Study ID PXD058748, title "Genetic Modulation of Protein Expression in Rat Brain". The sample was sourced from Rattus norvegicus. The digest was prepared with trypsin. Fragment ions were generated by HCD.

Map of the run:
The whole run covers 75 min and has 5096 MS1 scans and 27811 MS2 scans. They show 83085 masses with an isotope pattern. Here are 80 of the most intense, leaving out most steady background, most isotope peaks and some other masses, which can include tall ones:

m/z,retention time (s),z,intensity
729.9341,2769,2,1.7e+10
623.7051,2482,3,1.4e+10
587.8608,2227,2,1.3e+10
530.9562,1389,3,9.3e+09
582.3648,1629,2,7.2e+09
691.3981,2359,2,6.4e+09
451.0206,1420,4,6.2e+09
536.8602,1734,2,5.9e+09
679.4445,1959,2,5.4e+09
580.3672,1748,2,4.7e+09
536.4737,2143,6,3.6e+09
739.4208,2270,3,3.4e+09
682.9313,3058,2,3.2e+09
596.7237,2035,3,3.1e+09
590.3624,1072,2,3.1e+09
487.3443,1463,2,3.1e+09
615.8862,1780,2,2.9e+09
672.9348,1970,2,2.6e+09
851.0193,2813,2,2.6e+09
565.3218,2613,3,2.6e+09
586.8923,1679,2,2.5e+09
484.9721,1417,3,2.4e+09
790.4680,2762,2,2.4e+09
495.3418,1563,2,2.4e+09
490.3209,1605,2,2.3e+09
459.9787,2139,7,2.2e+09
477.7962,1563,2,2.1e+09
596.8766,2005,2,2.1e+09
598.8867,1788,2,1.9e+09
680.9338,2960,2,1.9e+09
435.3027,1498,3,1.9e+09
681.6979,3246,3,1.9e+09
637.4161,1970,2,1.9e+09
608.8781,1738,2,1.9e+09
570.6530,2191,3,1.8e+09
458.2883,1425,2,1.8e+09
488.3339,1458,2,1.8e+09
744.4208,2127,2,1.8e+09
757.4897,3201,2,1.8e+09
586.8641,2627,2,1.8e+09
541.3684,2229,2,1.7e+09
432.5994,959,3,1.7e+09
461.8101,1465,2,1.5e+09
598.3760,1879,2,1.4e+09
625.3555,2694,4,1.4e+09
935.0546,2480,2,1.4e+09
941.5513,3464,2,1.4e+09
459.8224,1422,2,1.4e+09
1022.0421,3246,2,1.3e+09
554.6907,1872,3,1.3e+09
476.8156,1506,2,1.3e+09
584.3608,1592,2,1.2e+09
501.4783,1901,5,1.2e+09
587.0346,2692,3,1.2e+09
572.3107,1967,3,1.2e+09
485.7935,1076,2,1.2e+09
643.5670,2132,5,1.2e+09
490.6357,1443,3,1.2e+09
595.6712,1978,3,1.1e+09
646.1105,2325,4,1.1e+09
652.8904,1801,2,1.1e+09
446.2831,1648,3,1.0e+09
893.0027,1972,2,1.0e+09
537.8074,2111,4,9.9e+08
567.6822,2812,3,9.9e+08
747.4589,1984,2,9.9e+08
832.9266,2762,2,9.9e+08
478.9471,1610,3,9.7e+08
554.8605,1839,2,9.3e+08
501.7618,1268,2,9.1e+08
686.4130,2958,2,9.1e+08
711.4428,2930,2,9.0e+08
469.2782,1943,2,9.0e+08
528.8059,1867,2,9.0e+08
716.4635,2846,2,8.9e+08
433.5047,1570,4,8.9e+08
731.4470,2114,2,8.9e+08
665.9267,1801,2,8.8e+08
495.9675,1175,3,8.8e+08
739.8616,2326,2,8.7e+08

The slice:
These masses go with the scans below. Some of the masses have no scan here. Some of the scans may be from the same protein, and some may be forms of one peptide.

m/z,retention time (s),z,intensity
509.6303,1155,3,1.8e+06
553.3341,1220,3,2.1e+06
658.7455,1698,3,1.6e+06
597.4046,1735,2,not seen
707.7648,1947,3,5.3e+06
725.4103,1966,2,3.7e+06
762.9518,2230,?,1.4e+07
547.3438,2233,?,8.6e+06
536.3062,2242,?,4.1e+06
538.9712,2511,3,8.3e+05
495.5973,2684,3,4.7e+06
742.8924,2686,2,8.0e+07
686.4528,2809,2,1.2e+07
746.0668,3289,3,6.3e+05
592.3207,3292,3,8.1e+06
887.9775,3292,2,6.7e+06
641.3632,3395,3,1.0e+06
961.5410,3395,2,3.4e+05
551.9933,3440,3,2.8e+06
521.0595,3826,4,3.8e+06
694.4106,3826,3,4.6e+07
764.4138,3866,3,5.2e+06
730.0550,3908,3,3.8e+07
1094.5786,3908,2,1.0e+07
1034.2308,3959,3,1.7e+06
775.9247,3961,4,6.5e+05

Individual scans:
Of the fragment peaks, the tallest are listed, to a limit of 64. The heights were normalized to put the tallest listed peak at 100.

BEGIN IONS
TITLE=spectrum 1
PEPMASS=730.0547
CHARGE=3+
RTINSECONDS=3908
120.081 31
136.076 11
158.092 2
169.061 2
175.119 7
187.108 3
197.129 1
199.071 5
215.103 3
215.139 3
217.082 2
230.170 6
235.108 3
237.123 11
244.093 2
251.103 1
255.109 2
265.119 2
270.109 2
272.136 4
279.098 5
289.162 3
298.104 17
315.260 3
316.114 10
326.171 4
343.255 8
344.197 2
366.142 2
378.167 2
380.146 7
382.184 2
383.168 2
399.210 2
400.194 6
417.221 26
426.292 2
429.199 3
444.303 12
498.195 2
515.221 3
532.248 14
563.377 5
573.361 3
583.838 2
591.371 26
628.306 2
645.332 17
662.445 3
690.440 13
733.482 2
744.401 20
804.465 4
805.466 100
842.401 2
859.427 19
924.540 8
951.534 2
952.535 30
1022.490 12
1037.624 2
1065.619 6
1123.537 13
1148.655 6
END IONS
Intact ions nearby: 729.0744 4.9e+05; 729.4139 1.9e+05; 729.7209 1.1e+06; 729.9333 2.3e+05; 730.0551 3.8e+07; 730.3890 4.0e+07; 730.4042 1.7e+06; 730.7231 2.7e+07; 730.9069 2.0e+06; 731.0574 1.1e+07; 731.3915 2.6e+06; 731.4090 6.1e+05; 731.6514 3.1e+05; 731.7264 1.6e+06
What each peak is:
120.08  imm F
136.08  imm Y
158.09  y1-NH3+
175.12  y1+
187.11  int. VD-CO
197.13  int. LT-H2O
215.10  int. VD
215.14  int. LT
230.17  whole tag
237.12  int. TY-CO
244.09  int. DQ
251.10  int. YD-CO
265.12  int. TY
272.14  y2-NH3+
279.10  int. YD
289.16  y2+
315.26  a1+
343.26  b1+
378.17  int. YDV
380.15  int. TYD
399.21  y3-H2O+
400.19  y3-NH3+
417.22  y3+
426.29  b2-H2O+
444.30  b2+
515.22  y4-NH3+
532.25  y4+
563.38  a3+
573.36  b3-H2O+
591.37  b3+
628.31  y5-NH3+
645.33  y5+
662.45  a4+
690.44  b4+
744.40  y6+
805.47  b5+
842.40  y7-NH3+
859.43  y7+
924.54  a6+
952.54  b6+
1022.49  y8+
1037.62  a7+
1065.62  b7+
1123.54  y9+
1148.66  b8-H2O+
Match: (tmt)-LTFVDFLTYDVLDQNR
Assignment confidence: secure, 99%

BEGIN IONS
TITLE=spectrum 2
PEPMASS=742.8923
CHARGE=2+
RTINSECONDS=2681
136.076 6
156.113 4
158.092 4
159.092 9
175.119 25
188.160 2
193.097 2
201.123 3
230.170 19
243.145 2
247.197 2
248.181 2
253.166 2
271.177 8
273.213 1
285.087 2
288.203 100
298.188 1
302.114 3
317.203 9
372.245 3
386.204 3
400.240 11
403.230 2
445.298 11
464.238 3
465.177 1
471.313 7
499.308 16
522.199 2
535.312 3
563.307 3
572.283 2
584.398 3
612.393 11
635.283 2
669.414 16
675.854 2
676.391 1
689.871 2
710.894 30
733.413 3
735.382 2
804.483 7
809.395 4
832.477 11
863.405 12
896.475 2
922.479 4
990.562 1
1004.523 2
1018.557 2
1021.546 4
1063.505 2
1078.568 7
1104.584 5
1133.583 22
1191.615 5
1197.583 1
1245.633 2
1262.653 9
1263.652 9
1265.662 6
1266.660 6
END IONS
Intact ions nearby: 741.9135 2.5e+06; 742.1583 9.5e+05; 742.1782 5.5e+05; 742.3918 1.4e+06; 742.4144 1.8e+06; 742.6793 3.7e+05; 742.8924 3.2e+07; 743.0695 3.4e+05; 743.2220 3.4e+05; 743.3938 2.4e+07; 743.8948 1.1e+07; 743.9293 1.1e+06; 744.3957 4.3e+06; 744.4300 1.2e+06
What each peak is:
136.08  imm Y
158.09  y1-NH3+
159.09  imm W
175.12  y1+
230.17  whole tag
271.18  y2-NH3+
288.20  y2+
302.11  int. WD
317.20  b1+
386.20  y3-NH3+
400.24  b2-CH4SO+
403.23  y3+
464.24  b2+
465.18  int. YWD
499.31  b3-CH4SO+
522.20  int. GYWD
535.31  a3+
563.31  b3+
572.28  y4-NH3+
612.39  b4-CH4SO+
669.41  b5-CH4SO+
676.39  b4+
710.89  prec-CH4SO++
733.41  b5+
809.40  y6+
832.48  b6-CH4SO+
896.48  b6+
922.48  y7+
1004.52  y8-NH3+
1018.56  b7-CH4SO+
1021.55  y8+
1104.58  y9-CH4SO+
1133.58  b8-CH4SO+
1197.58  b8+
Match: (tmt)-SM(ox)VLGYWDIR
Assignment confidence: secure, 99%

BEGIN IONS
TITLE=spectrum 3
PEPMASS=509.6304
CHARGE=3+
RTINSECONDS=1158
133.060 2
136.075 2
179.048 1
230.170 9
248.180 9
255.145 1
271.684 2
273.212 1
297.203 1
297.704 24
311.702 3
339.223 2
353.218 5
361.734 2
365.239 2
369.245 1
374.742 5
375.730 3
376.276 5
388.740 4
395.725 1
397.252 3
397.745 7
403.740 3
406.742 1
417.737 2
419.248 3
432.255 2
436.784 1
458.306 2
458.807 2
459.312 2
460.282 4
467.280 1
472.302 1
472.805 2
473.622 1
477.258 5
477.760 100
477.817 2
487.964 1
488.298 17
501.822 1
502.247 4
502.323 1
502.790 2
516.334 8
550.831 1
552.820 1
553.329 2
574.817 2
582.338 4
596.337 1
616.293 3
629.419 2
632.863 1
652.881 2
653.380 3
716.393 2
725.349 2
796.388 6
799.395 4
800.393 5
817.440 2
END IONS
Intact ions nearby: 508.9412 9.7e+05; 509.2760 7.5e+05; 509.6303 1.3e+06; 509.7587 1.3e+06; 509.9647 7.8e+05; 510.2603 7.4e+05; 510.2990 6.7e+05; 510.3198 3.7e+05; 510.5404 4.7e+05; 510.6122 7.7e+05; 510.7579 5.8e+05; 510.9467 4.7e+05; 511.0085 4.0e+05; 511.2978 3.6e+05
What each peak is:
136.08  imm Y
230.17  whole tag
376.28  y1+
417.74  b5++
459.31  y2-CH4SO+
488.30  prec-CH4SO+++
502.79  b7++
516.33  y3-CH4SO+
553.33  b3-NH3+
629.42  y4-CH4SO+
716.39  b4-NH3+
817.44  b5-NH3+
Match: (tmt)-RPSYTLGM(ox)K(tmt)
Assignment confidence: probable, 90%

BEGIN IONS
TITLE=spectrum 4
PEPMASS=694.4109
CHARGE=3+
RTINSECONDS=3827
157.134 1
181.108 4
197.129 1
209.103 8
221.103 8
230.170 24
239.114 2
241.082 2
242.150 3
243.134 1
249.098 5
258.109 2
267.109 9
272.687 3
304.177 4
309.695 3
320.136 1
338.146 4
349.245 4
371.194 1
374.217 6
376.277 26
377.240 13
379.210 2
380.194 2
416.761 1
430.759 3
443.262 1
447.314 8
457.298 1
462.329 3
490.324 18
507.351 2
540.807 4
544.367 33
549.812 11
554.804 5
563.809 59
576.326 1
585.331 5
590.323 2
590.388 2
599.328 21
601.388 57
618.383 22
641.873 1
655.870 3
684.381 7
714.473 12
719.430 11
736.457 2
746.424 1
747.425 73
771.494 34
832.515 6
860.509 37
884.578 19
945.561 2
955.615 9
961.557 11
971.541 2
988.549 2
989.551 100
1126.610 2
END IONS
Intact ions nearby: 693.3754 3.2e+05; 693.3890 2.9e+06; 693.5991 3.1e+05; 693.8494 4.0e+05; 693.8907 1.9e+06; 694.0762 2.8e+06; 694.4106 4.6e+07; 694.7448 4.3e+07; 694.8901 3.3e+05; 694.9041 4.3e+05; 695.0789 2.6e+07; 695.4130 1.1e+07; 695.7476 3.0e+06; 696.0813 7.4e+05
What each peak is:
181.11  int. HA-CO
209.10  int. HA
230.17  whole tag
239.11  int. EH-CO
242.15  int. IQ
243.13  int. EI
249.10  int. EH-H2O
258.11  int. QE
267.11  int. EH
272.69  y3++
320.14  int. EHA-H2O
338.15  int. EHA
349.25  a1+
371.19  int. IQE
376.28  y1+
377.24  b1+
379.21  int. HALG
380.19  int. IEH
447.31  y2+
462.33  a2+
490.32  b2+
544.37  y3+
554.80  b7-H2O++
563.81  b7++
590.32  b8-H2O++
590.39  a3+
599.33  b8++
601.39  y4+
618.38  b3+
655.87  b9++
684.38  b10++
714.47  y5+
719.43  a4+
747.43  b4+
771.49  y6+
832.52  a5+
860.51  b5+
884.58  y7+
955.62  y8+
961.56  a6+
971.54  b6-H2O+
989.55  b6+
1126.61  b7+
Match: (tmt)-FIQEIEHALGLGPAK(tmt)
Assignment confidence: secure, 99%

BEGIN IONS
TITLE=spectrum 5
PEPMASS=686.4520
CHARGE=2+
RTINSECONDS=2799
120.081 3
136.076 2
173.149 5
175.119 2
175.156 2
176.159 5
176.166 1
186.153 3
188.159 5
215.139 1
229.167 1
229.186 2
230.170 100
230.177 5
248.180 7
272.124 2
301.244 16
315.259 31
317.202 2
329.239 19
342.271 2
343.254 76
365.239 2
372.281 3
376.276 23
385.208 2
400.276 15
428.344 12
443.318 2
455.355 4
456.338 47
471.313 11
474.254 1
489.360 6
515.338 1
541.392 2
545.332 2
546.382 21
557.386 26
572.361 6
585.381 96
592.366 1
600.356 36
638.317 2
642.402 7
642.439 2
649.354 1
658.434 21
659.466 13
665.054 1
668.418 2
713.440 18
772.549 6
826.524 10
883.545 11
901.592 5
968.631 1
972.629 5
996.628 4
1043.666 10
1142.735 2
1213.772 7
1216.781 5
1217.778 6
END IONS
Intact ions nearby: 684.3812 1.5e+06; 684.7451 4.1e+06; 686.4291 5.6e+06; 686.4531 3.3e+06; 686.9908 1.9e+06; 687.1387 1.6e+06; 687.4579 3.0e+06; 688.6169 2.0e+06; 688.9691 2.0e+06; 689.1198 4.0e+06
What each peak is:
230.17  whole tag
272.12  int. AAE
301.24  a1+
329.24  b1+
372.28  a2+
376.28  y1+
385.21  int. AAEI
400.28  b2+
443.32  a3+
471.31  b3+
489.36  y2+
546.38  y3+
572.36  a4+
600.36  b4+
642.44  y4-NH3+
659.47  y4+
713.44  b5+
772.55  y5+
826.52  b6+
883.55  b7+
901.59  y6+
968.63  a8+
972.63  y7+
996.63  b8+
1043.67  y8+
Match: (tmt)-VAAEILGIK(tmt)
Assignment confidence: secure, 99%

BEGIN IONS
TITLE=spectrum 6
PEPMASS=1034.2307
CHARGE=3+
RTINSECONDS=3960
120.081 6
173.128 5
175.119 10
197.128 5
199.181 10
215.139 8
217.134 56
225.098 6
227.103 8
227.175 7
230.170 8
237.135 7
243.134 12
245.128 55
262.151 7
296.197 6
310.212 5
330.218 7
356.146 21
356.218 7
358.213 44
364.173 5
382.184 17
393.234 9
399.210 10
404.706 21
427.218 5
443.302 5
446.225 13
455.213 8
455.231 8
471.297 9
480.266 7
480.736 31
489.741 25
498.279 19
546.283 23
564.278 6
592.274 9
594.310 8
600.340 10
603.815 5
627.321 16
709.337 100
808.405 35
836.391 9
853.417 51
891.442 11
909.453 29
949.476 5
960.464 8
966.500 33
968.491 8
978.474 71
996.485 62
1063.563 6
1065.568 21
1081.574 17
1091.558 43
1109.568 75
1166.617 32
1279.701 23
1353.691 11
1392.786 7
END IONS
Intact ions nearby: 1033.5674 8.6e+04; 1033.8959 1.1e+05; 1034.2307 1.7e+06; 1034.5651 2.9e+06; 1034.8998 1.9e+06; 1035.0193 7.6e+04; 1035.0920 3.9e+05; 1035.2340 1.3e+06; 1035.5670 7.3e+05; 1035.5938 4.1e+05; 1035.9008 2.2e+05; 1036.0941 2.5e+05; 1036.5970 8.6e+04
What each peak is:
120.08  imm F
175.12  y1+
197.13  int. LT-H2O
199.18  int. LL-CO
215.14  int. LT
217.13  int. PF-CO
225.10  int. HS
227.10  int. PE
227.18  int. LL
230.17  whole tag
237.14  int. VH
243.13  int. LE
245.13  int. PF
262.15  y2+
310.21  int. VLP
356.15  int. PEE
356.22  int. LLE
358.21  int. LPF
382.18  y3-NH3+
393.23  b1+
399.21  y3+
455.21  int. PEEV
471.30  int. LPFL
480.27  b2+
498.28  y4+
592.27  int. PEEVH
594.31  b3+
600.34  int. PFLLE
627.32  y5+
709.34  b4+
808.41  b5+
836.39  y7-NH3+
853.42  y7+
891.44  b6-H2O+
909.45  b6+
949.48  y8-NH3+
966.50  y8+
968.49  a7+
978.47  b7-H2O+
996.49  b7+
1065.57  y9+
1081.57  a8+
1091.56  b8-H2O+
1109.57  b8+
1166.62  y10+
1279.70  y11+
1353.69  b10+
1392.79  y12+
Match: (tmt)-YSNDVTSLPFLLEILTVLPEEVHSR
Assignment confidence: secure, 99%

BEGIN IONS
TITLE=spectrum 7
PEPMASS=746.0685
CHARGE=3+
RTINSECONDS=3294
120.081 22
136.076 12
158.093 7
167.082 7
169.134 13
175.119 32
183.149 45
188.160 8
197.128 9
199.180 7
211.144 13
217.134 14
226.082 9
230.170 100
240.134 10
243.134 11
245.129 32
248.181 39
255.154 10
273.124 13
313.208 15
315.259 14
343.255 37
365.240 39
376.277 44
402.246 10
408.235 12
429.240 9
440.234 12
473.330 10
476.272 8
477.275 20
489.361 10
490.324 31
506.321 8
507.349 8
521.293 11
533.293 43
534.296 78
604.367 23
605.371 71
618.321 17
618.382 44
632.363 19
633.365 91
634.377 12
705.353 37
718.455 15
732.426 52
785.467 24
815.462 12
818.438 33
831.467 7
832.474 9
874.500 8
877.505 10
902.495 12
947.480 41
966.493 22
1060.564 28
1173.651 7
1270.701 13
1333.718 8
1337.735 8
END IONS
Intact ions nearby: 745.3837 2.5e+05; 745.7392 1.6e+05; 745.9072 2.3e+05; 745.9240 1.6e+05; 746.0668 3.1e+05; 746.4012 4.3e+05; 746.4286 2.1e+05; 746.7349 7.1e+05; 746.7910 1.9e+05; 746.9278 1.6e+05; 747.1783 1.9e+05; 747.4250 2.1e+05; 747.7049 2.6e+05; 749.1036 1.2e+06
What each peak is:
120.08  imm F
158.09  y1-NH3+
175.12  y1+
230.17  whole tag
315.26  a1+
343.26  b1+
402.25  y3+
490.32  b2+
618.32  y5+
618.38  b3+
705.35  y6+
732.43  b4+
815.46  b5-CH4SO+
818.44  y7+
902.50  b6-CH4SO+
947.48  y8+
966.49  b6+
1060.56  y9+
1173.65  y10+
1270.70  y11+
Match: (tmt)-IFQNM(ox)SPLLELSSENLR
Assignment confidence: secure, 99%

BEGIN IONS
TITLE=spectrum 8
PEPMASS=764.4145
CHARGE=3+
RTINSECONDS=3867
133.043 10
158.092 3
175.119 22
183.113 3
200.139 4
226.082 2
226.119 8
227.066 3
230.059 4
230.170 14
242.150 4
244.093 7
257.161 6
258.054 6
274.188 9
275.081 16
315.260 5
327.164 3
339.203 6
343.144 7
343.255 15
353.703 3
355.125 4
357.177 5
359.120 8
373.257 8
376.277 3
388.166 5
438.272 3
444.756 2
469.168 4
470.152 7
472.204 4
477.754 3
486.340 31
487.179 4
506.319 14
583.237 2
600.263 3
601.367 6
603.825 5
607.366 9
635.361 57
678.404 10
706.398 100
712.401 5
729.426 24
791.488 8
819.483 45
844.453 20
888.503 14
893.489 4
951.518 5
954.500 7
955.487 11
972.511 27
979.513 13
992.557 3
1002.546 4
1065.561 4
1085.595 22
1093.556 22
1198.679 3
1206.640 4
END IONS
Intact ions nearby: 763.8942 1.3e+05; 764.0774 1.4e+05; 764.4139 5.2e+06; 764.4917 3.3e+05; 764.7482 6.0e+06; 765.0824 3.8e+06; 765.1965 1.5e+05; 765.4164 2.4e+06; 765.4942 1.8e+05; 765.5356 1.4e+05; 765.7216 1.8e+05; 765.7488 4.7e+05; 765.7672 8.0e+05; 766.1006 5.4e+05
What each peak is:
133.04  imm C(cam)
158.09  y1-NH3+
175.12  y1+
230.17  whole tag
242.15  int. LQ
244.09  int. QD
257.16  y2-NH3+
274.19  y2+
275.08  int. C(cam)N
315.26  a1+
343.26  b1+
357.18  int. LQD
359.12  int. DQD
373.26  y3+
388.17  int. IC(cam)N
472.20  int. DQDL
477.75  y8-H2O++
486.34  y4+
487.18  int. QDQD
506.32  b2+
601.37  y5+
607.37  a3+
635.36  b3+
678.40  a4+
706.40  b4+
712.40  y6-NH3+
729.43  y6+
791.49  a5+
819.48  b5+
844.45  y7+
951.52  a6+
954.50  y8-H2O+
955.49  y8-NH3+
972.51  y8+
979.51  b6+
1065.56  a7+
1085.60  y9+
1093.56  b7+
1198.68  y10+
1206.64  b8+
Match: (tmt)-LYEAIC(cam)NLLQDQDLVVR
Assignment confidence: secure, 99%

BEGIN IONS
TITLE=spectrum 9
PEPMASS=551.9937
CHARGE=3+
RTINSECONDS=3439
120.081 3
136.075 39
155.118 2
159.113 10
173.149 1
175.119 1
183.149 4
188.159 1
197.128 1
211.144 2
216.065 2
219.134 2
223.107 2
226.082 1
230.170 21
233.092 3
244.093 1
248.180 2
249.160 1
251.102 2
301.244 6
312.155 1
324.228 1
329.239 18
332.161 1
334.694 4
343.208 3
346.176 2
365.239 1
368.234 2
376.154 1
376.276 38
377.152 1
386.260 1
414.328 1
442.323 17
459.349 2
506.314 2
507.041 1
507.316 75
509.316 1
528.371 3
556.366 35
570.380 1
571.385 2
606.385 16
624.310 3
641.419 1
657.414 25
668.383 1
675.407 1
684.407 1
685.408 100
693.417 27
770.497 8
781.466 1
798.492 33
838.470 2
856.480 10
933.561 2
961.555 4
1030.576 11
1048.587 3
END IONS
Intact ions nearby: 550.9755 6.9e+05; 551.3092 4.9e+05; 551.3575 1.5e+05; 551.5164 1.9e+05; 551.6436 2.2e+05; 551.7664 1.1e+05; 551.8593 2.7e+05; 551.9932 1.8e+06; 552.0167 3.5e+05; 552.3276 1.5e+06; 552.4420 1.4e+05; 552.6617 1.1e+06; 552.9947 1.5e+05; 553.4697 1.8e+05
What each peak is:
136.08  imm Y
223.11  int. YS-CO
226.08  int. NE-H2O
230.17  whole tag
233.09  int. YS-H2O
244.09  int. NE
251.10  int. YS
301.24  a1+
329.24  b1+
376.28  y1+
414.33  a2+
442.32  b2+
507.32  y2+
528.37  a3+
556.37  b3+
606.39  y3+
657.41  a4+
668.38  b4-NH3+
675.41  y4-H2O+
685.41  b4+
693.42  y4+
770.50  a5+
781.47  b5-NH3+
798.49  b5+
838.47  y5-H2O+
856.48  y5+
933.56  a6+
961.56  b6+
1030.58  b7-H2O+
1048.59  b7+
Match: (tmt)-VLNELYSVMK(tmt)
Assignment confidence: secure, 99%

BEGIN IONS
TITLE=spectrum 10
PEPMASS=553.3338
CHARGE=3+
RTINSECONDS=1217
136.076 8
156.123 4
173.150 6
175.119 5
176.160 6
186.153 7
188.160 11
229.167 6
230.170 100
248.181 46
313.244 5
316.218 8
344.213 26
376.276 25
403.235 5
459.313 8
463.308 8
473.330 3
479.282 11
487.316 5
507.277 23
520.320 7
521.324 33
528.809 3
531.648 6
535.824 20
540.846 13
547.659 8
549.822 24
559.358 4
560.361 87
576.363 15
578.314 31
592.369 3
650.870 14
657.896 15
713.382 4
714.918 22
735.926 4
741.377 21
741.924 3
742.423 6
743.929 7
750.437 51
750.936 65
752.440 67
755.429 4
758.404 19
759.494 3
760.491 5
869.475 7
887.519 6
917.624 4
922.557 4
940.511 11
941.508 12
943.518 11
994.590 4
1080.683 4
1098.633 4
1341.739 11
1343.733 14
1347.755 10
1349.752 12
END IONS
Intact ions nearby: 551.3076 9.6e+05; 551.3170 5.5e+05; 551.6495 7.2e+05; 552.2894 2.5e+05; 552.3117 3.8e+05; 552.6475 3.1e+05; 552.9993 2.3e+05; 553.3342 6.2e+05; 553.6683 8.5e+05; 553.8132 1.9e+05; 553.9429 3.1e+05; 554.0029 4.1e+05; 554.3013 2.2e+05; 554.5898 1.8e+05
What each peak is:
136.08  imm Y
230.17  whole tag
316.22  a1+
344.21  b1+
376.28  y1+
459.31  y4++
463.31  y2+
479.28  a2+
507.28  b2+
540.85  y5++
547.66  prec-NH3+++
549.82  b5++
560.36  y3+
576.36  y6++
578.31  b3+
592.37  int. AYK(tmt)
657.90  y7++
713.38  a4+
741.38  b4+
755.43  int. YAYK(tmt)
917.62  y4+
1080.68  y5+
1098.63  b5+
Match: (tmt)-NYAYK(tmt)PSK(tmt)
Assignment confidence: secure, 99%

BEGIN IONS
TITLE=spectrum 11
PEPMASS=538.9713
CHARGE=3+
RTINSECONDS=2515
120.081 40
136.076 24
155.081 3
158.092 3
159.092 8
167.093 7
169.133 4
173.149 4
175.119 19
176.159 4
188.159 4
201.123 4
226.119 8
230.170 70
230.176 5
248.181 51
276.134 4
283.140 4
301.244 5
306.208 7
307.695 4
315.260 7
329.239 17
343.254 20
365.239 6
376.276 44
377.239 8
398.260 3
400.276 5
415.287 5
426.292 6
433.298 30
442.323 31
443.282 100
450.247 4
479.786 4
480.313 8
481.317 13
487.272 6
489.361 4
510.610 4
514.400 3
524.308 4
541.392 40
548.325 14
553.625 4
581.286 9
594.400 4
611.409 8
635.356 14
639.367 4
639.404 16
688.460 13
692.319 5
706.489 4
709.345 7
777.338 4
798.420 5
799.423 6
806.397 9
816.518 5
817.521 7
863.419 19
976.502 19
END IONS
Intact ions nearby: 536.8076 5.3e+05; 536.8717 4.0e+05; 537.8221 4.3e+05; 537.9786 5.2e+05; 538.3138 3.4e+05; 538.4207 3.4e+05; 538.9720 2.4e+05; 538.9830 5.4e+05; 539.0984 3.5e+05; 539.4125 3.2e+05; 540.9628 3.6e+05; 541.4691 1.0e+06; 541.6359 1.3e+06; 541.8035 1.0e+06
What each peak is:
120.08  imm F
158.09  y1-NH3+
175.12  y1+
230.17  whole tag
283.14  int. GPQ
301.24  a1+
329.24  b1+
415.29  a2+
443.28  b2+
450.25  y3+
581.29  y4+
611.41  a4+
639.40  b4+
692.32  y5-NH3+
709.35  y5+
806.40  y6+
863.42  y7+
976.50  y8+
Match: (tmt)-VNPVLGPQMFQR
Assignment confidence: secure, 99%

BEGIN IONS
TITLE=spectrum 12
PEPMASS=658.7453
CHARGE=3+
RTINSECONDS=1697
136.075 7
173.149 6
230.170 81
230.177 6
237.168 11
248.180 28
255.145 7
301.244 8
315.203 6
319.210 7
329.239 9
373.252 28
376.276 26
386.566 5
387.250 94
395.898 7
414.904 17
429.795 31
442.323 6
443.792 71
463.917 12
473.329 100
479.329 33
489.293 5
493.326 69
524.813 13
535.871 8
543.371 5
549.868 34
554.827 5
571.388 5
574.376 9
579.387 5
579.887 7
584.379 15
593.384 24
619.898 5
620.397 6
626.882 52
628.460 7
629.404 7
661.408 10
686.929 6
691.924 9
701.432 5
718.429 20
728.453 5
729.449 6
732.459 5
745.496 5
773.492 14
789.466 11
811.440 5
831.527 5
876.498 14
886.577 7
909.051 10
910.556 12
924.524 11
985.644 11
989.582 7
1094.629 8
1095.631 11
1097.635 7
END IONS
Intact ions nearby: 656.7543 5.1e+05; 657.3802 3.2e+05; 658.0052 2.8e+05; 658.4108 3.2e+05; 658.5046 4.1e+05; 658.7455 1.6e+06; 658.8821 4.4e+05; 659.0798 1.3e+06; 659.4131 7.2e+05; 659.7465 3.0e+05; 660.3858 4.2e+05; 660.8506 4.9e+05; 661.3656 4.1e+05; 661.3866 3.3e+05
What each peak is:
230.17  whole tag
237.17  y2++
376.28  y1+
387.25  b3++
443.79  b4++
473.33  y2+
493.33  b5++
549.87  b6++
574.38  y3+
584.38  b7-H2O++
593.38  b7++
619.90  b8-H2O++
620.40  b8-H2O++ 13C
661.41  y4+
691.92  b10-H2O++
718.43  y5+
745.50  a3+
773.49  b3+
789.47  y6+
876.50  y7+
886.58  b4+
985.64  b5+
989.58  y8+
Match: (tmt)-GK(tmt)EIVLSAGSTPK(tmt)
Assignment confidence: secure, 99%

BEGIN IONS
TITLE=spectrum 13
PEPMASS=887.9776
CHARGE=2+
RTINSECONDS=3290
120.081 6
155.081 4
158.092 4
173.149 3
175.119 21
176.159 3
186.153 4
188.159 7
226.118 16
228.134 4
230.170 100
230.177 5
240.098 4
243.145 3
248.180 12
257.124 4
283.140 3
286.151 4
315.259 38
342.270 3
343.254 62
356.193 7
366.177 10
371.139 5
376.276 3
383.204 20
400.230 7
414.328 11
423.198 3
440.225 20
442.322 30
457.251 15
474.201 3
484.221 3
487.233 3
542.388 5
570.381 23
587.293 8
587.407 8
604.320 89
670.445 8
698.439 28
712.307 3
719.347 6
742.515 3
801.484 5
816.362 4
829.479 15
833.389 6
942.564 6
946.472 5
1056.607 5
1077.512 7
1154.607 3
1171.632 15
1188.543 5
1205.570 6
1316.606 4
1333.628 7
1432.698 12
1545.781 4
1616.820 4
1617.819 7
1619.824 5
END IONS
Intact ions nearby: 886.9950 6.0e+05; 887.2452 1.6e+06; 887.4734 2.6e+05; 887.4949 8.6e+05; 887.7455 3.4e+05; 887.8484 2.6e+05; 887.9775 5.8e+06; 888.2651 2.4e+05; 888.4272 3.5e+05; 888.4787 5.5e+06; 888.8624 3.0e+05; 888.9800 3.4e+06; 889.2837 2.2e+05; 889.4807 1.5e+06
What each peak is:
120.08  imm F
155.08  int. GP
158.09  y1-NH3+
175.12  y1+
226.12  int. PQ
228.13  int. VQ
230.17  whole tag
257.12  int. QQ
283.14  int. GPQ
286.15  y2-NH3+
315.26  a1+
343.25  b1+
356.19  int. VQQ
383.20  y3-NH3+
400.23  y3+
414.33  a2+
440.23  y4-NH3+
442.32  b2+
457.25  y4+
474.20  int. MLND
487.23  int. VQQM
542.39  a3+
570.38  b3+
587.29  y5-NH3+
604.32  y5+
670.45  a4+
698.44  b4+
719.35  y6+
801.48  a5+
816.36  y7-NH3+
829.48  b5+
833.39  y7+
942.56  b6+
946.47  y8+
1056.61  b7+
1077.51  y9+
1154.61  b8-NH3+
1171.63  b8+
1188.54  y10-NH3+
1205.57  y10+
1316.61  y11-NH3+
1333.63  y11+
1432.70  y12+
Match: (tmt)-LVQQMLNDFGPQR
Assignment confidence: secure, 99%

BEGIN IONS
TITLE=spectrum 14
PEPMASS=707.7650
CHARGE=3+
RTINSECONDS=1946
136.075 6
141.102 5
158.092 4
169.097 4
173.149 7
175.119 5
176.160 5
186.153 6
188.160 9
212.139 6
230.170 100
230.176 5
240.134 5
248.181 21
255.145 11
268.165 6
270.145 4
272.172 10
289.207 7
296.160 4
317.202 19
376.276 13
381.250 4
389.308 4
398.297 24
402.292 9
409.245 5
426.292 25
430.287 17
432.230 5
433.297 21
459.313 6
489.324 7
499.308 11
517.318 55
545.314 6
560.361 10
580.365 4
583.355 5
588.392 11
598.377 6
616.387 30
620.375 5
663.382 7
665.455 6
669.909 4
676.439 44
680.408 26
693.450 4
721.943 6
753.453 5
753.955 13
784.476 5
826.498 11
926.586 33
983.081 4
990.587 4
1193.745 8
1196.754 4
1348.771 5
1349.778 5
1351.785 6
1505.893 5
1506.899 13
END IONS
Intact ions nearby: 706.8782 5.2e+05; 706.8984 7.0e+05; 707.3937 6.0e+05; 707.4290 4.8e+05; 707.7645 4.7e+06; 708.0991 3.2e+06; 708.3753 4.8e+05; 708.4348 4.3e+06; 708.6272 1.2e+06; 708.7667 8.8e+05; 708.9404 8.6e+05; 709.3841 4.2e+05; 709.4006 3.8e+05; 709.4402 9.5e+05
What each peak is:
158.09  y1-NH3+
175.12  y1+
230.17  whole tag
240.13  int. PAA
255.15  y2-NH3+
268.17  int. VPA
272.17  y2+
289.21  a1+
296.16  int. PPT
317.20  b1+
402.29  a2+
409.25  int. PPTL
430.29  b2+
489.32  a3+
499.31  b3-H2O+
517.32  b3+
583.36  y5+
588.39  a4+
598.38  b4-H2O+
616.39  b4+
663.38  y6-NH3+
680.41  y6+
753.45  y13++
784.48  b6+
1505.89  y13+
Match: (tmt)-SLSVPAAGTAK(tmt)PPTLPR
Assignment confidence: secure, 99%

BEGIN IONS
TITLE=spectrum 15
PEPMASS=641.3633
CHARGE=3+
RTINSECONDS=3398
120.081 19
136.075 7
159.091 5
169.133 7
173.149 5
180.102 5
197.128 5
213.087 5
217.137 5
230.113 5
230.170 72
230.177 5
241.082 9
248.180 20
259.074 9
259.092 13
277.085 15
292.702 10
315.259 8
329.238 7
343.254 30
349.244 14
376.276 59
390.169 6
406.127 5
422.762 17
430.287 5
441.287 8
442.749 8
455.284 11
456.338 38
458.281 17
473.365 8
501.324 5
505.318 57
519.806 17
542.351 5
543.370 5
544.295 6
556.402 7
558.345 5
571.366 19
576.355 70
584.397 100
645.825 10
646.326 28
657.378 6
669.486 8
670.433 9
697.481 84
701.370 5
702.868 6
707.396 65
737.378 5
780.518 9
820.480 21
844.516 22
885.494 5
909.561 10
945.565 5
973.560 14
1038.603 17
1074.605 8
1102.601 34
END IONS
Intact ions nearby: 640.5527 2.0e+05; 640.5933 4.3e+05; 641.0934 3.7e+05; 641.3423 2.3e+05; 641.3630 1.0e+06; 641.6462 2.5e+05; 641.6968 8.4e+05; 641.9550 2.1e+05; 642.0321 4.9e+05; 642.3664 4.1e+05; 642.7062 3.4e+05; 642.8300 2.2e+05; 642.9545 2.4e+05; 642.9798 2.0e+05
What each peak is:
230.17  whole tag
241.08  int. EE-H2O
259.07  int. M(ox)E-H2O
259.09  int. EE
277.09  int. M(ox)E
315.26  a1+
343.25  b1+
376.28  y1+
390.17  int. LM(ox)E
406.13  int. M(ox)EE
456.34  b2+
505.32  y2+
556.40  a3+
558.35  y3-H2O+
576.36  y3+
584.40  b3+
669.49  a4+
697.48  b4+
707.40  y4+
780.52  b5-CH4SO+
820.48  y5+
844.52  b5+
909.56  b6-CH4SO+
945.57  a6+
973.56  b6+
1038.60  b7-CH4SO+
1074.61  a7+
1102.60  b7+
Match: (tmt)-LIQLM(ox)EEIMAEK(tmt)
Assignment confidence: secure, 99%

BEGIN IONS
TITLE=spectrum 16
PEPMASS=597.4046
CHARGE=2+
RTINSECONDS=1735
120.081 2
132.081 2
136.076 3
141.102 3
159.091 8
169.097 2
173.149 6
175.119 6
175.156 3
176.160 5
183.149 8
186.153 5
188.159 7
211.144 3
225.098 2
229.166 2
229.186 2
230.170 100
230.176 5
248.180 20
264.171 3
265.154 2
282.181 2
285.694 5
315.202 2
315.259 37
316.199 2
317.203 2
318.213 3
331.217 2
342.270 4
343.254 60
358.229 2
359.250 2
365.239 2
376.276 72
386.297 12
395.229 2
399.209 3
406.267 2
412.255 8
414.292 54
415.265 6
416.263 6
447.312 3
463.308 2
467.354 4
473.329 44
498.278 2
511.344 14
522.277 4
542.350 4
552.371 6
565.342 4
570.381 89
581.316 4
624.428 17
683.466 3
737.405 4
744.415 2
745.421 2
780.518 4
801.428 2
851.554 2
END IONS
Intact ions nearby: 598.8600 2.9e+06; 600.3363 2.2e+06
What each peak is:
141.10  int. AP-CO
169.10  int. AP
183.15  int. PI-CO
211.14  int. PI
230.17  whole tag
282.18  int. API
315.26  a1+
343.25  b1+
359.25  y1-NH3+
376.28  y1+
386.30  a2+
414.29  b2+
473.33  y2+
511.34  b3+
552.37  y3-H2O+
570.38  y3+
624.43  b4+
683.47  y4+
780.52  y5+
851.55  y6+
Match: (tmt)-LAPIPPK(tmt)
Assignment confidence: secure, 99%

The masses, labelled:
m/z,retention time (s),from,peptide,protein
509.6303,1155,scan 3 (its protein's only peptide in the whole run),(tmt)-RPSYTLGM(ox)K(tmt),Sipa1l1 (rests on one peptide)
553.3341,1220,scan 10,(tmt)-NYAYK(tmt)PSK(tmt),Importin N-terminal domain-containing protein (A0A8I6APG6)
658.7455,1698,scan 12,(tmt)-GK(tmt)EIVLSAGSTPK(tmt),Dync1h1
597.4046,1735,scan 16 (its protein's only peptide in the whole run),(tmt)-LAPIPPK(tmt),Arhgap44 (rests on one peptide)
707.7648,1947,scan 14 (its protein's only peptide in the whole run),(tmt)-SLSVPAAGTAK(tmt)PPTLPR,Tsc2 (rests on one peptide)
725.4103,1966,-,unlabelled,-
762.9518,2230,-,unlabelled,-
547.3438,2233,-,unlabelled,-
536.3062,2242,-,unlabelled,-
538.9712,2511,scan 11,(tmt)-VNPVLGPQMFQR,Importin N-terminal domain-containing protein (A0A8I6APG6)
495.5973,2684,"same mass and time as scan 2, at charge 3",(tmt)-SM(ox)VLGYWDIR,Gstm5
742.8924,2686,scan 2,(tmt)-SM(ox)VLGYWDIR,Gstm5
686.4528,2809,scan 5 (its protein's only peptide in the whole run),(tmt)-VAAEILGIK(tmt),Rab28 (rests on one peptide)
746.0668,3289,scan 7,(tmt)-IFQNM(ox)SPLLELSSENLR,Importin N-terminal domain-containing protein (A0A8I6APG6)
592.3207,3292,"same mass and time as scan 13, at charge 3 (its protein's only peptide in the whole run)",(tmt)-LVQQMLNDFGPQR,Urod (rests on one peptide)
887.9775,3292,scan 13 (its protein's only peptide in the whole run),(tmt)-LVQQMLNDFGPQR,Urod (rests on one peptide)
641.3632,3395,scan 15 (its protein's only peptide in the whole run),(tmt)-LIQLM(ox)EEIMAEK(tmt),Ddx17 (rests on one peptide)
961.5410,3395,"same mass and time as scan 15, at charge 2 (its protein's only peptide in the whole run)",(tmt)-LIQLM(ox)EEIMAEK(tmt),Ddx17 (rests on one peptide)
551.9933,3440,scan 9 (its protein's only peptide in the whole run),(tmt)-VLNELYSVMK(tmt),Srgap2 (rests on one peptide)
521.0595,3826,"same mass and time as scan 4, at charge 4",(tmt)-FIQEIEHALGLGPAK(tmt),Exoc4
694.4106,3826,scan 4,(tmt)-FIQEIEHALGLGPAK(tmt),Exoc4
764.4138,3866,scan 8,(tmt)-LYEAIC(cam)NLLQDQDLVVR,Importin N-terminal domain-containing protein (A0A8I6APG6)
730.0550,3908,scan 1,(tmt)-LTFVDFLTYDVLDQNR,Gstm5
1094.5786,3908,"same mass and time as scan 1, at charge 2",(tmt)-LTFVDFLTYDVLDQNR,Gstm5
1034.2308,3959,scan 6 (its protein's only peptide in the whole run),(tmt)-YSNDVTSLPFLLEILTVLPEEVHSR,Tnpo3 (rests on one peptide)
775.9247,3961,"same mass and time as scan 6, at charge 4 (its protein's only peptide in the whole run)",(tmt)-YSNDVTSLPFLLEILTVLPEEVHSR,Tnpo3 (rests on one peptide)

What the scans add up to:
- Scans 1 and 2: 2 peptides of Glutathione S-transferase Mu 5 (Gstm5, Q9Z1B2). These scans cover residues 6-15 and 157-172 of its 225 residues.
- Scans 7, 8, 10 and 11: 4 peptides of Importin N-terminal domain-containing protein (ENSRNOG00000062438, A0A8I6APG6). These scans cover residues 330-337, 516-532, 688-704 and 758-769 of its 975 residues.